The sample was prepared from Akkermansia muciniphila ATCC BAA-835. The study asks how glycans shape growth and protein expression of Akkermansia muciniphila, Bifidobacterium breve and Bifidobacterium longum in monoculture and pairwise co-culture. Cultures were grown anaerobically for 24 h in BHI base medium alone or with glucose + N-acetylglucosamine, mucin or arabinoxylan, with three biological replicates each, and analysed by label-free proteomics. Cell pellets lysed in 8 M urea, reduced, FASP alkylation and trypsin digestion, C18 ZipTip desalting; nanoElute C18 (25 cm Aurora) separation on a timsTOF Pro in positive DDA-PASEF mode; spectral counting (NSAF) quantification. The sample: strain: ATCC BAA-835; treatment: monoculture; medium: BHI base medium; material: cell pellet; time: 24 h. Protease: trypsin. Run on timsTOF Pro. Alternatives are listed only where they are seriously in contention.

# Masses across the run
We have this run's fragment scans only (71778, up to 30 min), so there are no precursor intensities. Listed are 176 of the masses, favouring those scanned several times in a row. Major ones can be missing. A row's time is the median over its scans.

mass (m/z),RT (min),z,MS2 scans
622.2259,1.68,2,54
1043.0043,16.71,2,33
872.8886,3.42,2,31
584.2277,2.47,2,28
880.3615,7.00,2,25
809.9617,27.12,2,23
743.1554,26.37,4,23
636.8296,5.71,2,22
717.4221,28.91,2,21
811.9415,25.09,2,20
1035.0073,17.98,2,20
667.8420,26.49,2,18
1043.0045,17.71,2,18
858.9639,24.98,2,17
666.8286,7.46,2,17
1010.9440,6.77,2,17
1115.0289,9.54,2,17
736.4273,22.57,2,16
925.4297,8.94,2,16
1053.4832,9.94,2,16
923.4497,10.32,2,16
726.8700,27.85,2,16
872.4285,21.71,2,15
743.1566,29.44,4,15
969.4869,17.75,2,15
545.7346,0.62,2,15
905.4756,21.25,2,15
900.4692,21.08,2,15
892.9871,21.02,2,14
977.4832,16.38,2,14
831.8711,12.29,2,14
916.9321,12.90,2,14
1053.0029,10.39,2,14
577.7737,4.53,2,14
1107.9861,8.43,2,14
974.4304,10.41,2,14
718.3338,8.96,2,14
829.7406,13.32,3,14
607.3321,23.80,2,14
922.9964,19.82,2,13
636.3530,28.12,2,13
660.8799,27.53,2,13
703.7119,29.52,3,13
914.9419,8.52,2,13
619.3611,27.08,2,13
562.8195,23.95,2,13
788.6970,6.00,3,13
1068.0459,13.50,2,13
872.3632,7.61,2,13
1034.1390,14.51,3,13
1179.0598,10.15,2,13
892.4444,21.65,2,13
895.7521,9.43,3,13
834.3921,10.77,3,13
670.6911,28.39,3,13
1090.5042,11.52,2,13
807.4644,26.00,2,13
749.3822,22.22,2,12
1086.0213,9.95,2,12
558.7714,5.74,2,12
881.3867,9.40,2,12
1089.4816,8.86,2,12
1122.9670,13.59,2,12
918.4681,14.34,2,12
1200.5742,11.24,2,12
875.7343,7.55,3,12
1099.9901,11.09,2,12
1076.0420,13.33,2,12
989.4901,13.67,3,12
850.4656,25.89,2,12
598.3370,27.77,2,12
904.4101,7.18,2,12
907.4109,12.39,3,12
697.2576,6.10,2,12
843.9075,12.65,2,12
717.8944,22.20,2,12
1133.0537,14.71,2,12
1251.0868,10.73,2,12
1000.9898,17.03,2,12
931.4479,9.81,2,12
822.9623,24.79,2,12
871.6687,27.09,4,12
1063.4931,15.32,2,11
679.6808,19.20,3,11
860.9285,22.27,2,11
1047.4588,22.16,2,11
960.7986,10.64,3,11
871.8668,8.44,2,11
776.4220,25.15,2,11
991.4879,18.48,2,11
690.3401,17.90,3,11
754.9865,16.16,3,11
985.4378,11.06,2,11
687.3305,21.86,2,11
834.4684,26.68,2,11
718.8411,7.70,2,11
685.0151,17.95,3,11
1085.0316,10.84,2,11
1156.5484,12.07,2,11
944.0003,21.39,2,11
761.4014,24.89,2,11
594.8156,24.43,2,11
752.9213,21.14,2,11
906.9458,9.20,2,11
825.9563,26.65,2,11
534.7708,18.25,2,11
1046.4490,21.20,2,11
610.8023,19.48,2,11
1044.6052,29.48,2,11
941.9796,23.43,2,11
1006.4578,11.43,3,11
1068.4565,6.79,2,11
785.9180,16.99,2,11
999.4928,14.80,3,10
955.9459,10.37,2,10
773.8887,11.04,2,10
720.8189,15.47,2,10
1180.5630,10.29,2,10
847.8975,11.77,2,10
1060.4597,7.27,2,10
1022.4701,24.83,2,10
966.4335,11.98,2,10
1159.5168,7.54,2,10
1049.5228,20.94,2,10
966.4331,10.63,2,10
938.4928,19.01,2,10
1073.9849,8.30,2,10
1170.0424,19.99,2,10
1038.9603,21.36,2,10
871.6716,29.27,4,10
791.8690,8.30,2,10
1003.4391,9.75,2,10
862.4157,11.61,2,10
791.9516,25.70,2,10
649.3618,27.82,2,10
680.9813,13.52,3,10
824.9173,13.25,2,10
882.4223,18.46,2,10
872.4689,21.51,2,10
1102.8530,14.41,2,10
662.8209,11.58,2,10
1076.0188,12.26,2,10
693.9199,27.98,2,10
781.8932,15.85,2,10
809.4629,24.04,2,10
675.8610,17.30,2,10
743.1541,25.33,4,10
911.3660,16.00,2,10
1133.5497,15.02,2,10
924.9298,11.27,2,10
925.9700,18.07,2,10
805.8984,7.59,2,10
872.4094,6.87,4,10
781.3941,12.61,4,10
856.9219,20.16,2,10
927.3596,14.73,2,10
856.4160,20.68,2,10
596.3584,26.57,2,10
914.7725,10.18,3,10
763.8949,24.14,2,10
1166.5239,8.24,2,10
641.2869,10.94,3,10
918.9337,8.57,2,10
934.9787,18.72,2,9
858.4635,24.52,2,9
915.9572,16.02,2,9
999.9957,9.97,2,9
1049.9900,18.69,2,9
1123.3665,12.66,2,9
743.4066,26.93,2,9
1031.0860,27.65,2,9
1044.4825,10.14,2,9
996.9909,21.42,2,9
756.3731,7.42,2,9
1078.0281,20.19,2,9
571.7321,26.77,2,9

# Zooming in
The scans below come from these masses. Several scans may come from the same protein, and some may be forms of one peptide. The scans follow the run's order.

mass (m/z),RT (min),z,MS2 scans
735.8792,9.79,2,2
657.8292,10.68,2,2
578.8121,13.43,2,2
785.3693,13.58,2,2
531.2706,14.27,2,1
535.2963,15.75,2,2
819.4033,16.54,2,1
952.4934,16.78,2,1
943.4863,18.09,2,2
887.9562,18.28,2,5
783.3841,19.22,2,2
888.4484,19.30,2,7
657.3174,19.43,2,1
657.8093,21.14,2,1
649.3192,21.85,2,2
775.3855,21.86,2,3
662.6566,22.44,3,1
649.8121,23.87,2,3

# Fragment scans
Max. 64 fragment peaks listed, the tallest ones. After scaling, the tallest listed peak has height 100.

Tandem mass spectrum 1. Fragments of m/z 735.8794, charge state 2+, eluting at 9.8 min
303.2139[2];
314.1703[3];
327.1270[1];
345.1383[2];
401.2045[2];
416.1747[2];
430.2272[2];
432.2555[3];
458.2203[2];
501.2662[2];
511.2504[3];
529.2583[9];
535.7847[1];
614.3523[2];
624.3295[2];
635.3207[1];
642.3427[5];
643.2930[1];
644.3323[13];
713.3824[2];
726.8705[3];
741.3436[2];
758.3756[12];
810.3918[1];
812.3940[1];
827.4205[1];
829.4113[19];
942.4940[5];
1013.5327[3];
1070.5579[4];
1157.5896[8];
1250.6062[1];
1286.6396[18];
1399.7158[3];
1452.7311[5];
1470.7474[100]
Identified fragments: {"precursor+": 1470.75, "y7+": 829.41, "y12+": 1286.64, "y5+": 644.33, "y6+": 758.38, "b6+": 529.26, "y11+": 1157.59, "y8+": 942.49, "b7+": 642.34, "y10+": 1070.56, "y13+": 1399.72, "b6-H2O+": 511.25, "y9+": 1013.53, "b3+": 314.17, "precursor-H2O++": 726.87, "y3+": 432.26, "b5+": 458.22, "b4+": 401.20, "b7-H2O+": 624.33, "a5+": 430.23, "b8+": 713.38, "y6-NH3+": 741.34, "y2+": 303.21, "a7+": 614.35, "ESGA internal": 345.14, "a6+": 501.27, "b9+": 827.42, "b9-NH3+": 810.39, "y10++": 535.78, "NPD internal": 327.13, "y7-NH3+": 812.39}
Plausible peptides: {"ALESGAIANPDEKR": 0.99}
Source protein: Glucose-6-phosphate isomerase (pgi, B2UNS2)

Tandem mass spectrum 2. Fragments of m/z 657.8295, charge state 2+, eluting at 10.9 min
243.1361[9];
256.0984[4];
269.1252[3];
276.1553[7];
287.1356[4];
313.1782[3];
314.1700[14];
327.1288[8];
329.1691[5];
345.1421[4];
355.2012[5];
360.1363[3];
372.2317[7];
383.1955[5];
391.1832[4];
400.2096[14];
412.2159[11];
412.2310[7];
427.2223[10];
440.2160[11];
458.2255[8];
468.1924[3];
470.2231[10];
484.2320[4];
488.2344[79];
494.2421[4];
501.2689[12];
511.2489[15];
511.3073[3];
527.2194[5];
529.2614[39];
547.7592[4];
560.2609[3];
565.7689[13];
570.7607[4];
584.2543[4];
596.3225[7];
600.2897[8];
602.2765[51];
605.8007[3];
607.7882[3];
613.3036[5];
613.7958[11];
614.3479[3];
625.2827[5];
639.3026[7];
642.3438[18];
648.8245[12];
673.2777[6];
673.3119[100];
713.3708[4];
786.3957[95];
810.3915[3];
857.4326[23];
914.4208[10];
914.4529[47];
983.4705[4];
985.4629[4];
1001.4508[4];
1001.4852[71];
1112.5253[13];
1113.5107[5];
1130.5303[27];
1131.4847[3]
Relative to scan 1, the neutral mass is about 156.10 Da lighter. The peaks in common include that scan's b3+, b5+, b6+ and b7+. Moved by the same mass: that scan's y3+ to 276.16 (y2+ here), y5+ to 488.23 (y4+ here), y6+ to 602.28 (y5+ here), y7+ to 673.31 (y6+ here), y8+ to 786.40 (y7+ here).
Identified fragments: {"y6+": 673.31, "y7+": 786.40, "y4+": 488.23, "y10+": 1001.49, "y5+": 602.28, "y9+": 914.45, "b6+": 529.26, "y11+": 1130.53, "y8+": 857.43, "b7+": 642.34, "b6-H2O+": 511.25, "b3+": 314.17, "y11++": 565.77, "y11-H2O+": 1112.53, "a6+": 501.27, "precursor-H2O++": 648.82, "y12-NH3++": 613.80, "b5-H2O+": 440.22, "y4-H2O+": 470.22, "NPD internal": 327.13, "b5+": 458.23, "y2+": 276.16, "y11-NH3+": 1113.51, "y12-H2O++": 613.30, "b4-H2O+": 383.20, "ESGA internal": 345.14, "y10-H2O+": 983.47, "y3+": 391.18, "a7+": 614.35, "b9-NH3+": 810.39}
Plausible peptides: {"ALESGAIANPDEK": 0.99}
Source protein: Glucose-6-phosphate isomerase (pgi, B2UNS2)

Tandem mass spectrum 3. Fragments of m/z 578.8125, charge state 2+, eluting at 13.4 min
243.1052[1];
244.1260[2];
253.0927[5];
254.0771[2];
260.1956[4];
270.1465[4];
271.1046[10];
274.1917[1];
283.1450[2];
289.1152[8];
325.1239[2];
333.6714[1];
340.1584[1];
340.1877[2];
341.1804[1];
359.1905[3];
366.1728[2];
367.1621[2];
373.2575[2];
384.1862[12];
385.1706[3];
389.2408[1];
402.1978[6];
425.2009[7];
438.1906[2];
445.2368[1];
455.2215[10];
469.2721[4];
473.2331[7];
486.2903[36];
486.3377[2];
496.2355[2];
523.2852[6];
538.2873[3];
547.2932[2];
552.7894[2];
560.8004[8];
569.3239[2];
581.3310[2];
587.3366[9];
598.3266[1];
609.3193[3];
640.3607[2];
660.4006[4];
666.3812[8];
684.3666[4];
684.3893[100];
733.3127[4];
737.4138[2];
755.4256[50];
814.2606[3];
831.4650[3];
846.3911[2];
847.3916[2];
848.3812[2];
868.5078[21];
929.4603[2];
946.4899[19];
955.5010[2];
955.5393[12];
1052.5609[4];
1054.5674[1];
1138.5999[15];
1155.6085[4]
Identified fragments: {"y6+": 684.39, "y7+": 755.43, "y4+": 486.29, "y8+": 868.51, "b4-H2O+": 384.19, "y9+": 955.54, "b3-H2O+": 271.10, "b5-H2O+": 455.22, "y5+": 587.34, "b3+": 289.12, "y6-H2O+": 666.38, "PTPE internal": 425.20, "b5+": 473.23, "b4+": 402.20, "y2+": 260.20, "SSLA internal": 359.19, "b4-NH3+": 385.17, "PTPEL internal": 538.29, "y7-H2O+": 737.41, "PEL internal": 340.19, "y5-H2O+": 569.32, "y3+": 389.24, "a5+": 445.24}
Plausible peptides: {"NSSLAPTPELK": 0.99}
Source protein: Glucose-6-phosphate isomerase (pgi, B2UNS2)

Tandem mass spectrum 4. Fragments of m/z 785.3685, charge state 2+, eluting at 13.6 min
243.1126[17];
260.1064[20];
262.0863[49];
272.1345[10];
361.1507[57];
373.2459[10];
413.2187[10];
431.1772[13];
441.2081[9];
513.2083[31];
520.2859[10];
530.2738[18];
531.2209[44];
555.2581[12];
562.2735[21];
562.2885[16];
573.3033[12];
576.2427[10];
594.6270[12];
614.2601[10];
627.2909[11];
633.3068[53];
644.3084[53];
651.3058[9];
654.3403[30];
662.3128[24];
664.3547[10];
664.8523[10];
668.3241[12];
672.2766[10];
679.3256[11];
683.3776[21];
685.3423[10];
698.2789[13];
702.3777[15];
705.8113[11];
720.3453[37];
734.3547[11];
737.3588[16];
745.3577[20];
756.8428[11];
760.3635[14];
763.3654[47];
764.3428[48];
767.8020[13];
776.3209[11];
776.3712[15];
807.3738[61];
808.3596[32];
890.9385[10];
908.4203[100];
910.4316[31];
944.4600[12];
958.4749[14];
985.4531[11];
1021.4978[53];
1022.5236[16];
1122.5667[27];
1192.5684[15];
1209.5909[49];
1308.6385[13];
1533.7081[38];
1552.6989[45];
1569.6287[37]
Identified fragments: {"y8+": 908.42, "y7+": 807.37, "b3+": 361.15, "y5+": 633.31, "b6-H2O+": 644.31, "y9+": 1021.50, "b2+": 262.09, "y11+": 1209.59, "b7+": 763.37, "b5-H2O+": 531.22, "y6+": 720.35, "y10+": 1122.57, "b6+": 662.31, "y4+": 562.27, "C(+57.02)V internal": 260.11, "b7-H2O+": 745.36, "y11-NH3+": 1192.57, "precursor-H2O++": 776.37, "y12+": 1308.64, "y2-NH3+": 272.13}
Plausible peptides: {"TC(+57.02)VSTLTSSAC(+57.02)LNR": 0.99}
Source protein: DNA 3'-5' helicase (Amuc_1075, B2UR16)

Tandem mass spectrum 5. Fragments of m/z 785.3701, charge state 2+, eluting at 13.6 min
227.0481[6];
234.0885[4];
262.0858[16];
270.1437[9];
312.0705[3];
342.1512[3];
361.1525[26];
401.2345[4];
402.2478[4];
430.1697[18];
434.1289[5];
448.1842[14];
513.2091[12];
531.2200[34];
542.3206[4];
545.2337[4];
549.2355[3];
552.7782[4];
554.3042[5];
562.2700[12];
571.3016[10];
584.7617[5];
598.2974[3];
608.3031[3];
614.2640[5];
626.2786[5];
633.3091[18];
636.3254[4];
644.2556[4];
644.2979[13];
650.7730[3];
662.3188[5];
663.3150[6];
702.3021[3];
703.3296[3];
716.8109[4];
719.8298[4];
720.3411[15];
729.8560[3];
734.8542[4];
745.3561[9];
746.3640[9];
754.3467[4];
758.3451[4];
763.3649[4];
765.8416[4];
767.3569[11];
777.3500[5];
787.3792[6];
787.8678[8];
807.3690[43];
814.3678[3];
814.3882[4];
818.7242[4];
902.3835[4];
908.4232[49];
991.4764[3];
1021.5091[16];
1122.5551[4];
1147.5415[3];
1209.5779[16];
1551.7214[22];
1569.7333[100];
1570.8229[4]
The same precursor as scan 4 and at about the same time. The peaks in common include that scan's y4+, y5+, y6+, y7+, y8+, y9+, y10+ and y11+.
Identified fragments: {"precursor+": 1569.73, "y8+": 908.42, "y7+": 807.37, "b5-H2O+": 531.22, "b3+": 361.15, "b4-H2O+": 430.17, "y5+": 633.31, "b2+": 262.09, "y11+": 1209.58, "y9+": 1021.51, "y6+": 720.34, "b4+": 448.18, "b6-H2O+": 644.30, "y4+": 562.27, "b7-H2O+": 745.36, "b6+": 662.32, "y13++": 734.85, "b7+": 763.36, "y3+": 402.25, "y10+": 1122.56, "y10-H2O++": 552.78, "a2+": 234.09, "y6-NH3+": 703.33, "b5+": 549.24}
Plausible peptides: {"TC(+57.02)VSTLTSSAC(+57.02)LNR": 0.99}
Source protein: DNA 3'-5' helicase (Amuc_1075, B2UR16)

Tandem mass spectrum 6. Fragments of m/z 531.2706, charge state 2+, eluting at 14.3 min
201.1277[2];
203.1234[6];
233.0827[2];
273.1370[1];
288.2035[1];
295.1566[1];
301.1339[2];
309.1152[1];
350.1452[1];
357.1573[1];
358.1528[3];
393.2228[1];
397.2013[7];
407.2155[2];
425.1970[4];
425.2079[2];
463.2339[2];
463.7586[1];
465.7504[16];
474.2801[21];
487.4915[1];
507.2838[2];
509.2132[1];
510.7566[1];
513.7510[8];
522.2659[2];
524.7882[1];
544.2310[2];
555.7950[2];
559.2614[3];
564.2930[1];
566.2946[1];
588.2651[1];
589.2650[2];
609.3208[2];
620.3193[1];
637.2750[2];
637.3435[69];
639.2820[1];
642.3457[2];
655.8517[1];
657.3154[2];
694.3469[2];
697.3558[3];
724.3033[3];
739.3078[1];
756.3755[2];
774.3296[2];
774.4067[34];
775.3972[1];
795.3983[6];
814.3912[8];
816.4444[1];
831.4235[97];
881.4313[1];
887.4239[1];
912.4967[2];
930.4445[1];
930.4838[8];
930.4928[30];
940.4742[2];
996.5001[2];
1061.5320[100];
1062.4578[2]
Identified fragments: {"precursor+": 1061.53, "y6+": 831.42, "y4+": 637.34, "y5+": 774.41, "y7+": 930.49, "y3+": 474.28, "y7++": 465.75, "y6-NH3+": 814.39, "a4+": 397.20, "a2+": 203.12, "b4+": 425.20, "GHY internal": 358.15, "YWL internal": 463.23, "precursor-H2O++": 522.27, "GHYW internal": 544.23, "b6+": 774.33, "b5+": 588.27, "b7+": 887.42, "y2+": 288.20, "y4-NH3+": 620.32}
Plausible peptides: {"MVGHYWLR": 0.99}
Source protein: Glucose-6-phosphate isomerase (pgi, B2UNS2)

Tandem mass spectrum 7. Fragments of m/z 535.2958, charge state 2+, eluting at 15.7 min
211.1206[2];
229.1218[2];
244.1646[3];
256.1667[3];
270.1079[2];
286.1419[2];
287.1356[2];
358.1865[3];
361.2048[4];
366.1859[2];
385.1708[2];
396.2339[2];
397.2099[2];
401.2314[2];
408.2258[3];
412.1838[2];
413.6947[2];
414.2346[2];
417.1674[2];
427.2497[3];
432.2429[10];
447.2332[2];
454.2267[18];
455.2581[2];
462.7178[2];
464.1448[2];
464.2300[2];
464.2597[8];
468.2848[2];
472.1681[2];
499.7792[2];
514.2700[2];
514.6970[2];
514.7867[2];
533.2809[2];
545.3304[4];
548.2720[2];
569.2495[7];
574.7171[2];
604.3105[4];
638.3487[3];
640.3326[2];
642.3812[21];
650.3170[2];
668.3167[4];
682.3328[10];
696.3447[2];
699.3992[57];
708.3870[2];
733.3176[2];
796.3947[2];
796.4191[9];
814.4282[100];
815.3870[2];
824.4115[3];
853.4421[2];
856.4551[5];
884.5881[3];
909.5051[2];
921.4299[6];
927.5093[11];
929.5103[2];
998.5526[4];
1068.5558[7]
Identified fragments: {"y8+": 814.43, "y7+": 699.40, "y6+": 642.38, "y9+": 927.51, "y4+": 432.24, "y8-H2O+": 796.42, "y9++": 464.26, "y10+": 998.55, "y3+": 361.20, "y5+": 545.33, "b9+": 824.41, "b3+": 256.17, "b7+": 638.35, "y4-H2O+": 414.23, "y9-H2O+": 909.51, "PLAD internal": 397.21, "y9-H2O++": 455.26, "y10++": 499.78, "DGP internal": 270.11}
Plausible peptides: {"AAIDGPLADVK": 0.99}
Source protein: Glucose-6-phosphate isomerase (pgi, B2UNS2)

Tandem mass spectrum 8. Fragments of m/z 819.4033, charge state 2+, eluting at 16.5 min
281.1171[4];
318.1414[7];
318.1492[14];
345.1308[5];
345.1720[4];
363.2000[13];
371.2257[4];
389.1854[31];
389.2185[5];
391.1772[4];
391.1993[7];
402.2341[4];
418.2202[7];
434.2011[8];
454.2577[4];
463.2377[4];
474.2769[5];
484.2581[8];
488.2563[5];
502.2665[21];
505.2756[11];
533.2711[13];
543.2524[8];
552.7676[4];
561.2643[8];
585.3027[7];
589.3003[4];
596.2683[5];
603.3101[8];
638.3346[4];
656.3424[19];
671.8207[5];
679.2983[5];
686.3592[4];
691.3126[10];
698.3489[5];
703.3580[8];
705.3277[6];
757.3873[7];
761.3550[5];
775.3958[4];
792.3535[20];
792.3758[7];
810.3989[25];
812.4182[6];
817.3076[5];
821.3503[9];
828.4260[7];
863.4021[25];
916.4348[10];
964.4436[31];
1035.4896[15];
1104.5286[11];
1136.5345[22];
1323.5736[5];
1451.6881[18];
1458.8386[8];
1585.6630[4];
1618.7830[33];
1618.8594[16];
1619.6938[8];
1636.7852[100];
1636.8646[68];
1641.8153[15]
Identified fragments: {"b4+": 389.19, "y8+": 964.44, "precursor-H2O++": 810.40, "y7+": 863.40, "y10+": 1136.53, "b5+": 502.27, "b7-H2O+": 656.34, "y13+": 1451.69, "y9+": 1035.49, "b3+": 318.15, "y5+": 691.31, "b5-H2O+": 484.26, "b6+": 603.31, "y6+": 792.38, "b6-H2O+": 585.30, "b9-H2O+": 828.43, "b8-H2O+": 757.39, "b8+": 775.40}
Plausible peptides: {"SVMALTATATEQVC(+57.02)R": 0.99}
Source protein: DNA 3'-5' helicase (Amuc_1075, B2UR16)

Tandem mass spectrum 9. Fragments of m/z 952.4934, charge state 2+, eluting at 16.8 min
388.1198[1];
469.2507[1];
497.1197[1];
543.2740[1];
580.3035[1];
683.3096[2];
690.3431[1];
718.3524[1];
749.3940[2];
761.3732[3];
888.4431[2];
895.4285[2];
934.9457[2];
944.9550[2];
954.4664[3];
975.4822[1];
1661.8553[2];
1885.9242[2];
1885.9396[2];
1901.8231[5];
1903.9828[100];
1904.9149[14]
Identified fragments: {"precursor+": 1903.98, "b7+": 761.37, "y18++": 888.44, "b5+": 543.27, "b6+": 690.34}
Plausible peptides: {"KN(+0.98)GLEFAPQAVAVTGTGSR": 0.35, "none of these": 0.65}
Source protein: Glucose-6-phosphate isomerase (pgi, B2UNS2), if the peptide is right

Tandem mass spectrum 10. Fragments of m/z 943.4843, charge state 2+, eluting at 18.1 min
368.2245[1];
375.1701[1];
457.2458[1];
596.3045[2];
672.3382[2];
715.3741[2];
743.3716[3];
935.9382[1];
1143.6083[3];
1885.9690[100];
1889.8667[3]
Identified fragments: {"precursor+": 1885.97, "b7+": 743.37, "y12+": 1143.61, "a7+": 715.37, "b6+": 672.34, "b12-H2O++": 596.30}
Plausible peptides: {"KN(-17.03)GLEFAPQAVAVTGTGSR": 0.35, "none of these": 0.65}
Source protein: Glucose-6-phosphate isomerase (pgi, B2UNS2), if the peptide is right

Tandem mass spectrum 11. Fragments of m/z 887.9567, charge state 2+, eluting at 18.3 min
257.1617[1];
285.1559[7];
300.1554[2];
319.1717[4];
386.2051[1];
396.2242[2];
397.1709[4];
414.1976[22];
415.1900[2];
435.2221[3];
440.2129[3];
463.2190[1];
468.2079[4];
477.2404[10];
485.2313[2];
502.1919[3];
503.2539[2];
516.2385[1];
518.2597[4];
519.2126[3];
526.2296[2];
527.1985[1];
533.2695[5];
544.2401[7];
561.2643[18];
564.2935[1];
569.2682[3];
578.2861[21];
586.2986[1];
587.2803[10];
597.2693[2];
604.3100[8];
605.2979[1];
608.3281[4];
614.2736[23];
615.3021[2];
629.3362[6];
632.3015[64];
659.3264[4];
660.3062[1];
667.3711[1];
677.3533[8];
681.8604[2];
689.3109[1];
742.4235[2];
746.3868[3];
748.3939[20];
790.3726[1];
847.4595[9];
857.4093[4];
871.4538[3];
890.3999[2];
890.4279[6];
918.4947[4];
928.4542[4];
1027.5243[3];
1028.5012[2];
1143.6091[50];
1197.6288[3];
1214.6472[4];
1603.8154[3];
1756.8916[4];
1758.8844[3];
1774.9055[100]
Identified fragments: {"precursor+": 1774.91, "b6+": 632.30, "y12+": 1143.61, "b4+": 414.20, "y6+": 578.29, "y8+": 748.39, "b5+": 561.26, "y5+": 477.24, "y9+": 847.46, "a6+": 604.31, "y7+": 677.35, "b5-NH3+": 544.24, "b3+": 285.16, "a5+": 533.27, "b8+": 857.41, "y13+": 1214.65, "y10+": 918.49, "b4-NH3+": 397.17, "b9+": 928.45, "y3+": 319.17, "b12+": 1197.63, "b10+": 1027.52, "y16+": 1603.82, "PQAV internal": 396.22, "GLE internal": 300.16, "a4+": 386.21, "a3+": 257.16}
Plausible peptides: {"NGLEFAPQAVAVTGTGSR": 0.99}
Source protein: Glucose-6-phosphate isomerase (pgi, B2UNS2)

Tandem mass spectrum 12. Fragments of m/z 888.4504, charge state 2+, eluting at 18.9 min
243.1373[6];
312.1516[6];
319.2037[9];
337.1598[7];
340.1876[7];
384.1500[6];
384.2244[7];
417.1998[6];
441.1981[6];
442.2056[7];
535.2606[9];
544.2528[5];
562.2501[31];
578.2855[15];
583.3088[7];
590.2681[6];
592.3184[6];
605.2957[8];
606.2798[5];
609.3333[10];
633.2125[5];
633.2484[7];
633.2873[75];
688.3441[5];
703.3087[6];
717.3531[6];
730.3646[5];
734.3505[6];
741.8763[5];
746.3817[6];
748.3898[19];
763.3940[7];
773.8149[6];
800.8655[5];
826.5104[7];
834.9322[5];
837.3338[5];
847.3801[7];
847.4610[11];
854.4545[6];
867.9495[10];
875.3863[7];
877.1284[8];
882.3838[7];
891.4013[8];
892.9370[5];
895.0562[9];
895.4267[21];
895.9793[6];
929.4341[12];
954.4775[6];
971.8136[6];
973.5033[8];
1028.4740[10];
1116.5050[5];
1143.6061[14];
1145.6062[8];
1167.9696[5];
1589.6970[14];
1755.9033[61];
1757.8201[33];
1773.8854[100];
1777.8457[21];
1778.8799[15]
Against scan 11, this peptide measures about 0.99 Da heavier. Recurring here: that scan's y6+, y8+, y9+ and y12+. Moved by the same mass: that scan's b5+ to 562.25, b6+ to 633.29, b9+ to 929.43.
Identified fragments: {"b6+": 633.29, "b5+": 562.25, "y8+": 748.39, "y6+": 578.29, "y12+": 1143.61, "b9+": 929.43, "y9+": 847.46, "a6+": 605.30}
Plausible peptides: {"N(+0.98)GLEFAPQAVAVTGTGSR": 0.75, "none of these": 0.25}
Source protein: Glucose-6-phosphate isomerase (pgi, B2UNS2), if the peptide is right

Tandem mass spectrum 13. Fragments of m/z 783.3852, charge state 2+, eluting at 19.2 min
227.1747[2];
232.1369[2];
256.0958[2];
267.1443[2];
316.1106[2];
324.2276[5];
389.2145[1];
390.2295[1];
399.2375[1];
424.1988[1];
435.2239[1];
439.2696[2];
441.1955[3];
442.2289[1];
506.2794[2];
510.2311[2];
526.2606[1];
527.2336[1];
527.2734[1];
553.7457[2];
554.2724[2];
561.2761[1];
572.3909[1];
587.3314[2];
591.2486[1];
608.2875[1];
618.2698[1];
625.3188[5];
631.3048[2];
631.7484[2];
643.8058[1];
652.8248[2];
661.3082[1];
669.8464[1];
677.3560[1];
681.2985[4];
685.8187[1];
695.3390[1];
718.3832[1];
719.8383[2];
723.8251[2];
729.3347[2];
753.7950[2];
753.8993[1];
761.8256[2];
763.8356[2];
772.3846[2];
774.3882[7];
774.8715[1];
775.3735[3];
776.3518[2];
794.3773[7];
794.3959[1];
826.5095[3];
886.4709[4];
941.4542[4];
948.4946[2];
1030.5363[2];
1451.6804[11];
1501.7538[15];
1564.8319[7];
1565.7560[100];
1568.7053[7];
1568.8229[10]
Identified fragments: {"precursor+": 1565.76, "y7+": 794.38, "precursor-H2O++": 774.39, "b6+": 625.32, "b3+": 324.23, "y6+": 681.30, "y8+": 941.45, "b7+": 772.38, "b5+": 554.27, "y2+": 232.14, "precursor-NH3++": 774.87}
Plausible peptides: {"LPLDDAFLSSM(+15.99)QGR": 0.90}
Source protein: Glucose-6-phosphate isomerase (pgi, B2UNS2)

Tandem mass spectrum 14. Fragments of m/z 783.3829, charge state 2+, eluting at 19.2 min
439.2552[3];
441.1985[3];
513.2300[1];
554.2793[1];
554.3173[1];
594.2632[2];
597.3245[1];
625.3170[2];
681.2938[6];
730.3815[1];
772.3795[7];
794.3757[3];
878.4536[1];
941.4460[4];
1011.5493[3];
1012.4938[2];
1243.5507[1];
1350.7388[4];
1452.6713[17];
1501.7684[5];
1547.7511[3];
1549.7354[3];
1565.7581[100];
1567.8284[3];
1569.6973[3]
The same precursor as scan 13 and at about the same time. Recurring here: scan 13's b5+, b6+, b7+, y6+, y7+ and y8+.
Identified fragments: {"precursor+": 1565.76, "y13+": 1452.67, "b7+": 772.38, "y6+": 681.29, "y8+": 941.45, "b4+": 439.26, "PLDD internal": 441.20, "y7+": 794.38, "y9+": 1012.49, "y5+": 594.26, "b6+": 625.32, "b5+": 554.28, "y7-CH4SO+": 730.38, "a6+": 597.32}
Plausible peptides: {"LPLDDAFLSSM(+15.99)QGR": 0.99}
Source protein: Glucose-6-phosphate isomerase (pgi, B2UNS2)

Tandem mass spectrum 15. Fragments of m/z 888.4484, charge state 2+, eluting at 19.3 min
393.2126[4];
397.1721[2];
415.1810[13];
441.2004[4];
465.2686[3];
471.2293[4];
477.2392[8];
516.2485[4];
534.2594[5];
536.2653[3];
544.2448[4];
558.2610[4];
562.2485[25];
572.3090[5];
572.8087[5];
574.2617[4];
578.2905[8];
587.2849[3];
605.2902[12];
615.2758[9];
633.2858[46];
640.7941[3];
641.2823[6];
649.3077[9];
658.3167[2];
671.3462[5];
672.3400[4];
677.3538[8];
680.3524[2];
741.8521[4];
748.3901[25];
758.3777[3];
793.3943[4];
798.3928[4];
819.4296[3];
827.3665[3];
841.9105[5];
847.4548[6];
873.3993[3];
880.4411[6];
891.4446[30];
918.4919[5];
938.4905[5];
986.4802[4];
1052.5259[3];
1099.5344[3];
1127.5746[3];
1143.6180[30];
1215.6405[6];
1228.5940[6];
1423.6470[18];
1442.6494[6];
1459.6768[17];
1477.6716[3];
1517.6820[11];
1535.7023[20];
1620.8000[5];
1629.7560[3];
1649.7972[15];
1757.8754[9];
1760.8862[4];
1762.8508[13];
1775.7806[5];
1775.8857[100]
Against scan 11, this peptide measures about 0.98 Da heavier. Recurring here: that scan's y5+, y6+, y7+, y8+, y9+, y10+ and y12+. Moved by the same mass: that scan's b4+ to 415.18, b5+ to 562.25, b6+ to 633.29.
Identified fragments: {"precursor+": 1775.89, "b6+": 633.29, "y12+": 1143.62, "y8+": 748.39, "b5+": 562.25, "b4+": 415.18, "a6+": 605.29, "b6-H2O+": 615.28, "y6+": 578.29, "y5+": 477.24, "y7+": 677.35, "y9+": 847.45, "y12++ M+1": 572.81, "y12++": 572.31, "y10+": 918.49, "b5-H2O+": 544.24, "b11+": 1099.53, "b4-H2O+": 397.17}
Plausible peptides: {"N(+0.98)GLEFAPQAVAVTGTGSR": 0.95}
Source protein: Glucose-6-phosphate isomerase (pgi, B2UNS2)

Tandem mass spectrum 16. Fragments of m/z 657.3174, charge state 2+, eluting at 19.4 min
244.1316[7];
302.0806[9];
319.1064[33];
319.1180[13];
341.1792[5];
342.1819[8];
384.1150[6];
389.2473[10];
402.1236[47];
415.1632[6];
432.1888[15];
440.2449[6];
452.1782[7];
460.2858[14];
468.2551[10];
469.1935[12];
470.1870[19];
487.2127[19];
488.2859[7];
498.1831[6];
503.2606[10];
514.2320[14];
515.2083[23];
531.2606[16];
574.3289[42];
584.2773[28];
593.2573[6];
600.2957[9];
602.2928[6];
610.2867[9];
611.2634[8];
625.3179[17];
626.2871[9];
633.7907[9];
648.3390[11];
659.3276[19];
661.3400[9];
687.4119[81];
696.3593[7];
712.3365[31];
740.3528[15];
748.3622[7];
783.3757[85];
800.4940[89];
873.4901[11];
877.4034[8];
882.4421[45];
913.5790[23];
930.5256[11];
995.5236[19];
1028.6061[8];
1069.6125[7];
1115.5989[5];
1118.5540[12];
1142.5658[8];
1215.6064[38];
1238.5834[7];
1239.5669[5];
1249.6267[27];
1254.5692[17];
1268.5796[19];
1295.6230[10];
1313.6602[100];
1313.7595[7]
Identified fragments: {"y6+": 783.38, "y7+": 882.44, "b3+": 319.11, "y5+": 712.34, "y4+": 584.28, "y8+": 995.52, "precursor-CH4SO++": 625.32, "b5+": 531.26, "b4+": 432.19, "b5-NH3+": 514.23, "a5+": 503.26, "b3-NH3+": 302.08, "y10++": 600.30, "y9+": 1142.57, "b4-NH3+": 415.16, "b6+": 602.29}
Plausible peptides: {"NGM(+15.99)LVAQDFFR": 0.99}
Source protein: Glucose-6-phosphate isomerase (pgi, B2UNS2)
Likely also present: DGNDILLNATLR (2+, m/z 657.85): y3+ 389.25, b4+ 402.12, y4+ 460.29, b5+ 515.21, y5+ 574.33, y6+ 687.41, y7+ 800.49, y8+ 913.58, y9+ 1028.61

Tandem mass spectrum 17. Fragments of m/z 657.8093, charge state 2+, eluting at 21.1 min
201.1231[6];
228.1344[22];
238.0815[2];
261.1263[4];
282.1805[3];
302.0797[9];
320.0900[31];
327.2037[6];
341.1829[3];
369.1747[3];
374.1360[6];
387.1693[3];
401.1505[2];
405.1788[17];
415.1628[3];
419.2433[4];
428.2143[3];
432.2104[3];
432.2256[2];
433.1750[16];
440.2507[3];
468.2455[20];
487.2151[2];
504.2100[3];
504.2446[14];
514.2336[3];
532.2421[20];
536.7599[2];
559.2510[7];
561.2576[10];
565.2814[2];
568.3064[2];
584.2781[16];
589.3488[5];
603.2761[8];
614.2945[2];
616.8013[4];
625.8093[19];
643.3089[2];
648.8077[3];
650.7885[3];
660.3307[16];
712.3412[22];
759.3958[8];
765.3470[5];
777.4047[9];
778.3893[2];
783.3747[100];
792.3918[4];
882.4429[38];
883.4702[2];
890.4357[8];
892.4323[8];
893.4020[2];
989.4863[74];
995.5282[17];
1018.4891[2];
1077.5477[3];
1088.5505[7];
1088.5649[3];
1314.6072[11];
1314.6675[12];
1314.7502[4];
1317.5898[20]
Against scan 16, this peptide measures about 0.98 Da heavier. Recurring here: scan 16's y4+, y5+, y6+, y7+ and y8+. Shifted by that mass: scan 16's b3+ to 320.09, b4+ to 433.18, b5+ to 532.24, b6+ to 603.28.
Identified fragments: {"y6+": 783.37, "y7+": 882.44, "b3+": 320.09, "y5+": 712.34, "b5+": 532.24, "b5-CH4SO+": 468.25, "precursor-CH4SO++": 625.81, "y8+": 995.53, "a4+": 405.18, "b4+": 433.18, "y4+": 584.28, "a5+": 504.24, "precursor+": 1314.61, "b3-H2O+": 302.08, "b6+": 603.28, "M(+15.99)L internal": 261.13, "b4-H2O+": 415.16, "b5-H2O+": 514.23, "b4-CH4SO+": 369.17, "precursor-H2O++": 648.81}
Plausible peptides: {"N(+0.98)GM(+15.99)LVAQDFFR": 0.98}
Source protein: Glucose-6-phosphate isomerase (pgi, B2UNS2)

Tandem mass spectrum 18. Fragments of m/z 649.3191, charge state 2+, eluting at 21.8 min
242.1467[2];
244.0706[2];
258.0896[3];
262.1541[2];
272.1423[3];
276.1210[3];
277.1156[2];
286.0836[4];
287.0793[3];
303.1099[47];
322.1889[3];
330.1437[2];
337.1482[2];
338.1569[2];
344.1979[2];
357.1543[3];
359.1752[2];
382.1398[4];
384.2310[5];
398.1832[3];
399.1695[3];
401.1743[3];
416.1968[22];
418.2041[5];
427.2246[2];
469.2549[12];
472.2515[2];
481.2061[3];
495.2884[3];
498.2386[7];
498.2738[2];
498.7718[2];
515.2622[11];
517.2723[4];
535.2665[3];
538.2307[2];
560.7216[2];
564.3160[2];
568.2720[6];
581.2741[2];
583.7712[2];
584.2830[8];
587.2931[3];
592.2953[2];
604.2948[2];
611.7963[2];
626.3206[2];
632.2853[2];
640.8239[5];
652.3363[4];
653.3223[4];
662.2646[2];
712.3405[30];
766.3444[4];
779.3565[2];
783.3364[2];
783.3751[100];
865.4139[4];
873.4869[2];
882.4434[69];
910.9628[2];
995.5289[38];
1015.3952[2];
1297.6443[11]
Against scan 16, this peptide measures about 16.00 Da lighter. Shared peaks include that scan's y4+, y5+, y6+, y7+ and y8+. Moved by the same mass, divided by the ion's charge: that scan's b3+ to 303.11, b4+ to 416.20, b5+ to 515.26, y10++ to 592.30.
Identified fragments: {"y6+": 783.38, "y7+": 882.44, "b3+": 303.11, "y8+": 995.53, "y5+": 712.34, "b4+": 416.20, "y3+": 469.25, "b5+": 515.26, "y4+": 584.28, "b5-NH3+": 498.24, "y6-NH3+": 766.34, "y7-NH3+": 865.41, "b3-NH3+": 286.08, "y2+": 322.19, "b4-H2O+": 398.18, "b4-NH3+": 399.17, "MLV internal": 344.20, "y8++ M+1": 498.77, "QDFF internal": 538.23, "y8++": 498.27, "y10++": 592.30}
Plausible peptides: {"NGMLVAQDFFR": 0.99}
Source protein: Glucose-6-phosphate isomerase (pgi, B2UNS2)

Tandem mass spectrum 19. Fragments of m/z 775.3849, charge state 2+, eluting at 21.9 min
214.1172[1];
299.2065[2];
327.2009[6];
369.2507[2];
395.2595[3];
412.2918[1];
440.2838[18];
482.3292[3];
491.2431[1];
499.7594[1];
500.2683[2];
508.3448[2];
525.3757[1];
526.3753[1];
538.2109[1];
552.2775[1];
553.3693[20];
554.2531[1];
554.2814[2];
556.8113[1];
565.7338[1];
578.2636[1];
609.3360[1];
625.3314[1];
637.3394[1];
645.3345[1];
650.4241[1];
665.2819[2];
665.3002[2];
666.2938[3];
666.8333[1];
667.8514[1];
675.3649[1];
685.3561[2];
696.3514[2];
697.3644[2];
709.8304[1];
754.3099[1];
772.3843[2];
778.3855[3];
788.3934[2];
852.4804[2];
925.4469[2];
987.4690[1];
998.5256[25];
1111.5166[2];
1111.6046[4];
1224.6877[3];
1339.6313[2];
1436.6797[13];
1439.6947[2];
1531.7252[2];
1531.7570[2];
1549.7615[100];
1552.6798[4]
Relative to scan 14, the neutral mass is about 16.00 Da lighter. Shared peaks include that scan's b5+ and b7+. Moved by the same mass: scan 14's y5+ to 578.26, y6+ to 665.30, y7+ to 778.39, y8+ to 925.45, y13+ to 1436.68.
Identified fragments: {"precursor+": 1549.76, "y13+": 1436.68, "y7+": 778.39, "y6+": 665.30, "y12+": 1339.63, "y8+": 925.45, "b7+": 772.38, "y10+": 1111.52, "b5+": 554.28, "y5+": 578.26, "y4+": 491.24, "y13-H2O++": 709.83}
Plausible peptides: {"LPLDDAFLSSMQGR": 0.90}
Source protein: Glucose-6-phosphate isomerase (pgi, B2UNS2)

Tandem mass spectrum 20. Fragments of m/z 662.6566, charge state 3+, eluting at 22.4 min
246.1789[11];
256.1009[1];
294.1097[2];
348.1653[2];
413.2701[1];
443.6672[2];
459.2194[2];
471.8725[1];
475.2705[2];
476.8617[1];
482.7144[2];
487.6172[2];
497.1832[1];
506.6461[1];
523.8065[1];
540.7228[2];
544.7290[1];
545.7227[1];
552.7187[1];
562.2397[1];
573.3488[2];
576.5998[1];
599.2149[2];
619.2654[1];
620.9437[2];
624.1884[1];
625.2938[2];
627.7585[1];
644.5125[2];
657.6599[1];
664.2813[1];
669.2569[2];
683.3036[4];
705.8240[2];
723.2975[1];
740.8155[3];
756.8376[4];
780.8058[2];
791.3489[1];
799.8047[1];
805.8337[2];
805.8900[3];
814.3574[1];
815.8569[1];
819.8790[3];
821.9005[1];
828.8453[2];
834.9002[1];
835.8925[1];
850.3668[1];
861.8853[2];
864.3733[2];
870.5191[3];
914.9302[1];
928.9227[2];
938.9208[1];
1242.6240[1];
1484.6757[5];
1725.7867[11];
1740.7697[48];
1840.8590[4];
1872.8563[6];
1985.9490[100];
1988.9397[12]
Identified fragments: none made
Plausible peptides: no peptide assigned

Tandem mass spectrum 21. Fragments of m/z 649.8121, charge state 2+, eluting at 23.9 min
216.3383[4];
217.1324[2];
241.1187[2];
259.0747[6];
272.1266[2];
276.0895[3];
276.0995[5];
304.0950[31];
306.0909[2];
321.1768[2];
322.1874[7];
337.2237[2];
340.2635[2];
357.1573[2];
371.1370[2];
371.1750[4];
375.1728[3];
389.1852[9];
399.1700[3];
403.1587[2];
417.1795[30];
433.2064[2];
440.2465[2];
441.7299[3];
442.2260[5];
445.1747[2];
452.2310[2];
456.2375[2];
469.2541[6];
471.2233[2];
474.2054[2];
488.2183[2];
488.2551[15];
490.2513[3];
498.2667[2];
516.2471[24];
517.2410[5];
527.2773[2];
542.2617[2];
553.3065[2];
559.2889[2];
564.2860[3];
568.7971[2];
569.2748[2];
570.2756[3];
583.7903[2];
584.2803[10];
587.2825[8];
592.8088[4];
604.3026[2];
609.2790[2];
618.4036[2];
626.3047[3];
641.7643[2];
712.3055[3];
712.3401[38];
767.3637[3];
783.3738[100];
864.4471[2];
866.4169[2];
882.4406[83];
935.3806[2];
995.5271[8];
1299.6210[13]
Against scan 18, this peptide measures about 0.99 Da heavier. The peaks in common include that scan's y2+, y3+, y4+, y5+, y6+, y7+, y8+ and y8++. Shifted by that mass: scan 18's b3+ to 304.10, b4+ to 417.18, b5+ to 516.25.
Identified fragments: {"y6+": 783.37, "y7+": 882.44, "y5+": 712.34, "b3+": 304.10, "b4+": 417.18, "b5+": 516.25, "a5+": 488.26, "y4+": 584.28, "a4+": 389.19, "y8+": 995.53, "b6+": 587.28, "y2+": 322.19, "y3+": 469.25, "a3+": 276.10, "y7++": 441.73, "b4-H2O+": 399.17, "y3-NH3+": 452.23, "b6-H2O+": 569.27, "y8++": 498.27, "y7-NH3++": 433.21, "a6+": 559.29, "y10-NH3++": 583.79}
Plausible peptides: {"N(+0.98)GMLVAQDFFR": 0.98}
Source protein: Glucose-6-phosphate isomerase (pgi, B2UNS2)

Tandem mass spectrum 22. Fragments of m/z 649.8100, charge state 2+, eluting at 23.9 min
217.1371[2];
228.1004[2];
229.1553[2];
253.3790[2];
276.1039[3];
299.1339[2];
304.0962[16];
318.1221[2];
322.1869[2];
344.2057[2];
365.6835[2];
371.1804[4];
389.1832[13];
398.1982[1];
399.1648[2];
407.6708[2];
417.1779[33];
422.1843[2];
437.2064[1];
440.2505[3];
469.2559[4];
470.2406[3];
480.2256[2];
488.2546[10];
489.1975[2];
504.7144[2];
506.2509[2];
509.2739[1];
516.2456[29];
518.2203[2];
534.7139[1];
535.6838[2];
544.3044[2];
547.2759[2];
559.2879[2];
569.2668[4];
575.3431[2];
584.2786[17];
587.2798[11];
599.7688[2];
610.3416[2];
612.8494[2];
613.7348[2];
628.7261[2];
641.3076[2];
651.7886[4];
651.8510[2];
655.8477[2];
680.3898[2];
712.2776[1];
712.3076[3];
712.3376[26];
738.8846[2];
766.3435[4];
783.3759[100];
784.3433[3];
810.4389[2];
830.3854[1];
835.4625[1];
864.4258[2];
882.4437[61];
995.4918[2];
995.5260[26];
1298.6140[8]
The same precursor as scan 21 and at about the same time. Recurring here: scan 21's b6+, y2+, y3+, y4+, y5+, y6+, y7+ and y8+.
Identified fragments: {"y6+": 783.38, "y7+": 882.44, "b4+": 417.18, "b5+": 516.25, "y8+": 995.53, "y5+": 712.34, "y4+": 584.28, "b3+": 304.10, "a4+": 389.18, "b6+": 587.28, "a5+": 488.25, "precursor+": 1298.61, "y6-NH3+": 766.34, "b6-H2O+": 569.27, "y3+": 469.26, "a3+": 276.10, "a6+": 559.29, "y7-H2O+": 864.43, "b4-H2O+": 399.16, "y2+": 322.19}
Plausible peptides: {"N(+0.98)GMLVAQDFFR": 0.99}
Source protein: Glucose-6-phosphate isomerase (pgi, B2UNS2)

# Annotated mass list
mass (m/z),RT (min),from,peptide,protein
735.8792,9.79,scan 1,ALESGAIANPDEKR,pgi
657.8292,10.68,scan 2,ALESGAIANPDEK,pgi
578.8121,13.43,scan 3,NSSLAPTPELK,pgi
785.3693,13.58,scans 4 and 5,TC(+57.02)VSTLTSSAC(+57.02)LNR,DNA 3'-5' helicase (B2UR16)
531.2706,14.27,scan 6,MVGHYWLR,pgi
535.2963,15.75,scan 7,AAIDGPLADVK,pgi
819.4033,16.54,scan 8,SVMALTATATEQVC(+57.02)R,DNA 3'-5' helicase (B2UR16)
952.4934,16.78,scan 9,KN(+0.98)GLEFAPQAVAVTGTGSR (only a guess),"pgi, if the peptide is right"
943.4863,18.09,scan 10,KN(-17.03)GLEFAPQAVAVTGTGSR (only a guess),"pgi, if the peptide is right"
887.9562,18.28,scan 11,NGLEFAPQAVAVTGTGSR,pgi
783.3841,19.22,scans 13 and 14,LPLDDAFLSSM(+15.99)QGR,pgi
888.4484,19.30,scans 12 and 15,N(+0.98)GLEFAPQAVAVTGTGSR,pgi
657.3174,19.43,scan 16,NGM(+15.99)LVAQDFFR,pgi
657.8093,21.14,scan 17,N(+0.98)GM(+15.99)LVAQDFFR,pgi
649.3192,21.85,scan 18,NGMLVAQDFFR,pgi
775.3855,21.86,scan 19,LPLDDAFLSSMQGR,pgi
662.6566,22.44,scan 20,unknown,-
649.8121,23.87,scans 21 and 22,N(+0.98)GMLVAQDFFR,pgi

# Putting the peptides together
- Scans 1, 2, 3, 6, 7, 11, 13, 14, 15, 16, 17, 18, 19, 21 and 22: 8 peptides of Glucose-6-phosphate isomerase (pgi, B2UNS2). These scans cover residues 26-39, 49-92, 179-189 and 191-208 of its 515 residues. Scans 9, 10 and 12 may belong here too.
- Scans 4, 5 and 8: 2 peptides of DNA 3'-5' helicase (Amuc_1075, B2UR16). These scans cover residues 168-182 and 513-526 of its 632 residues.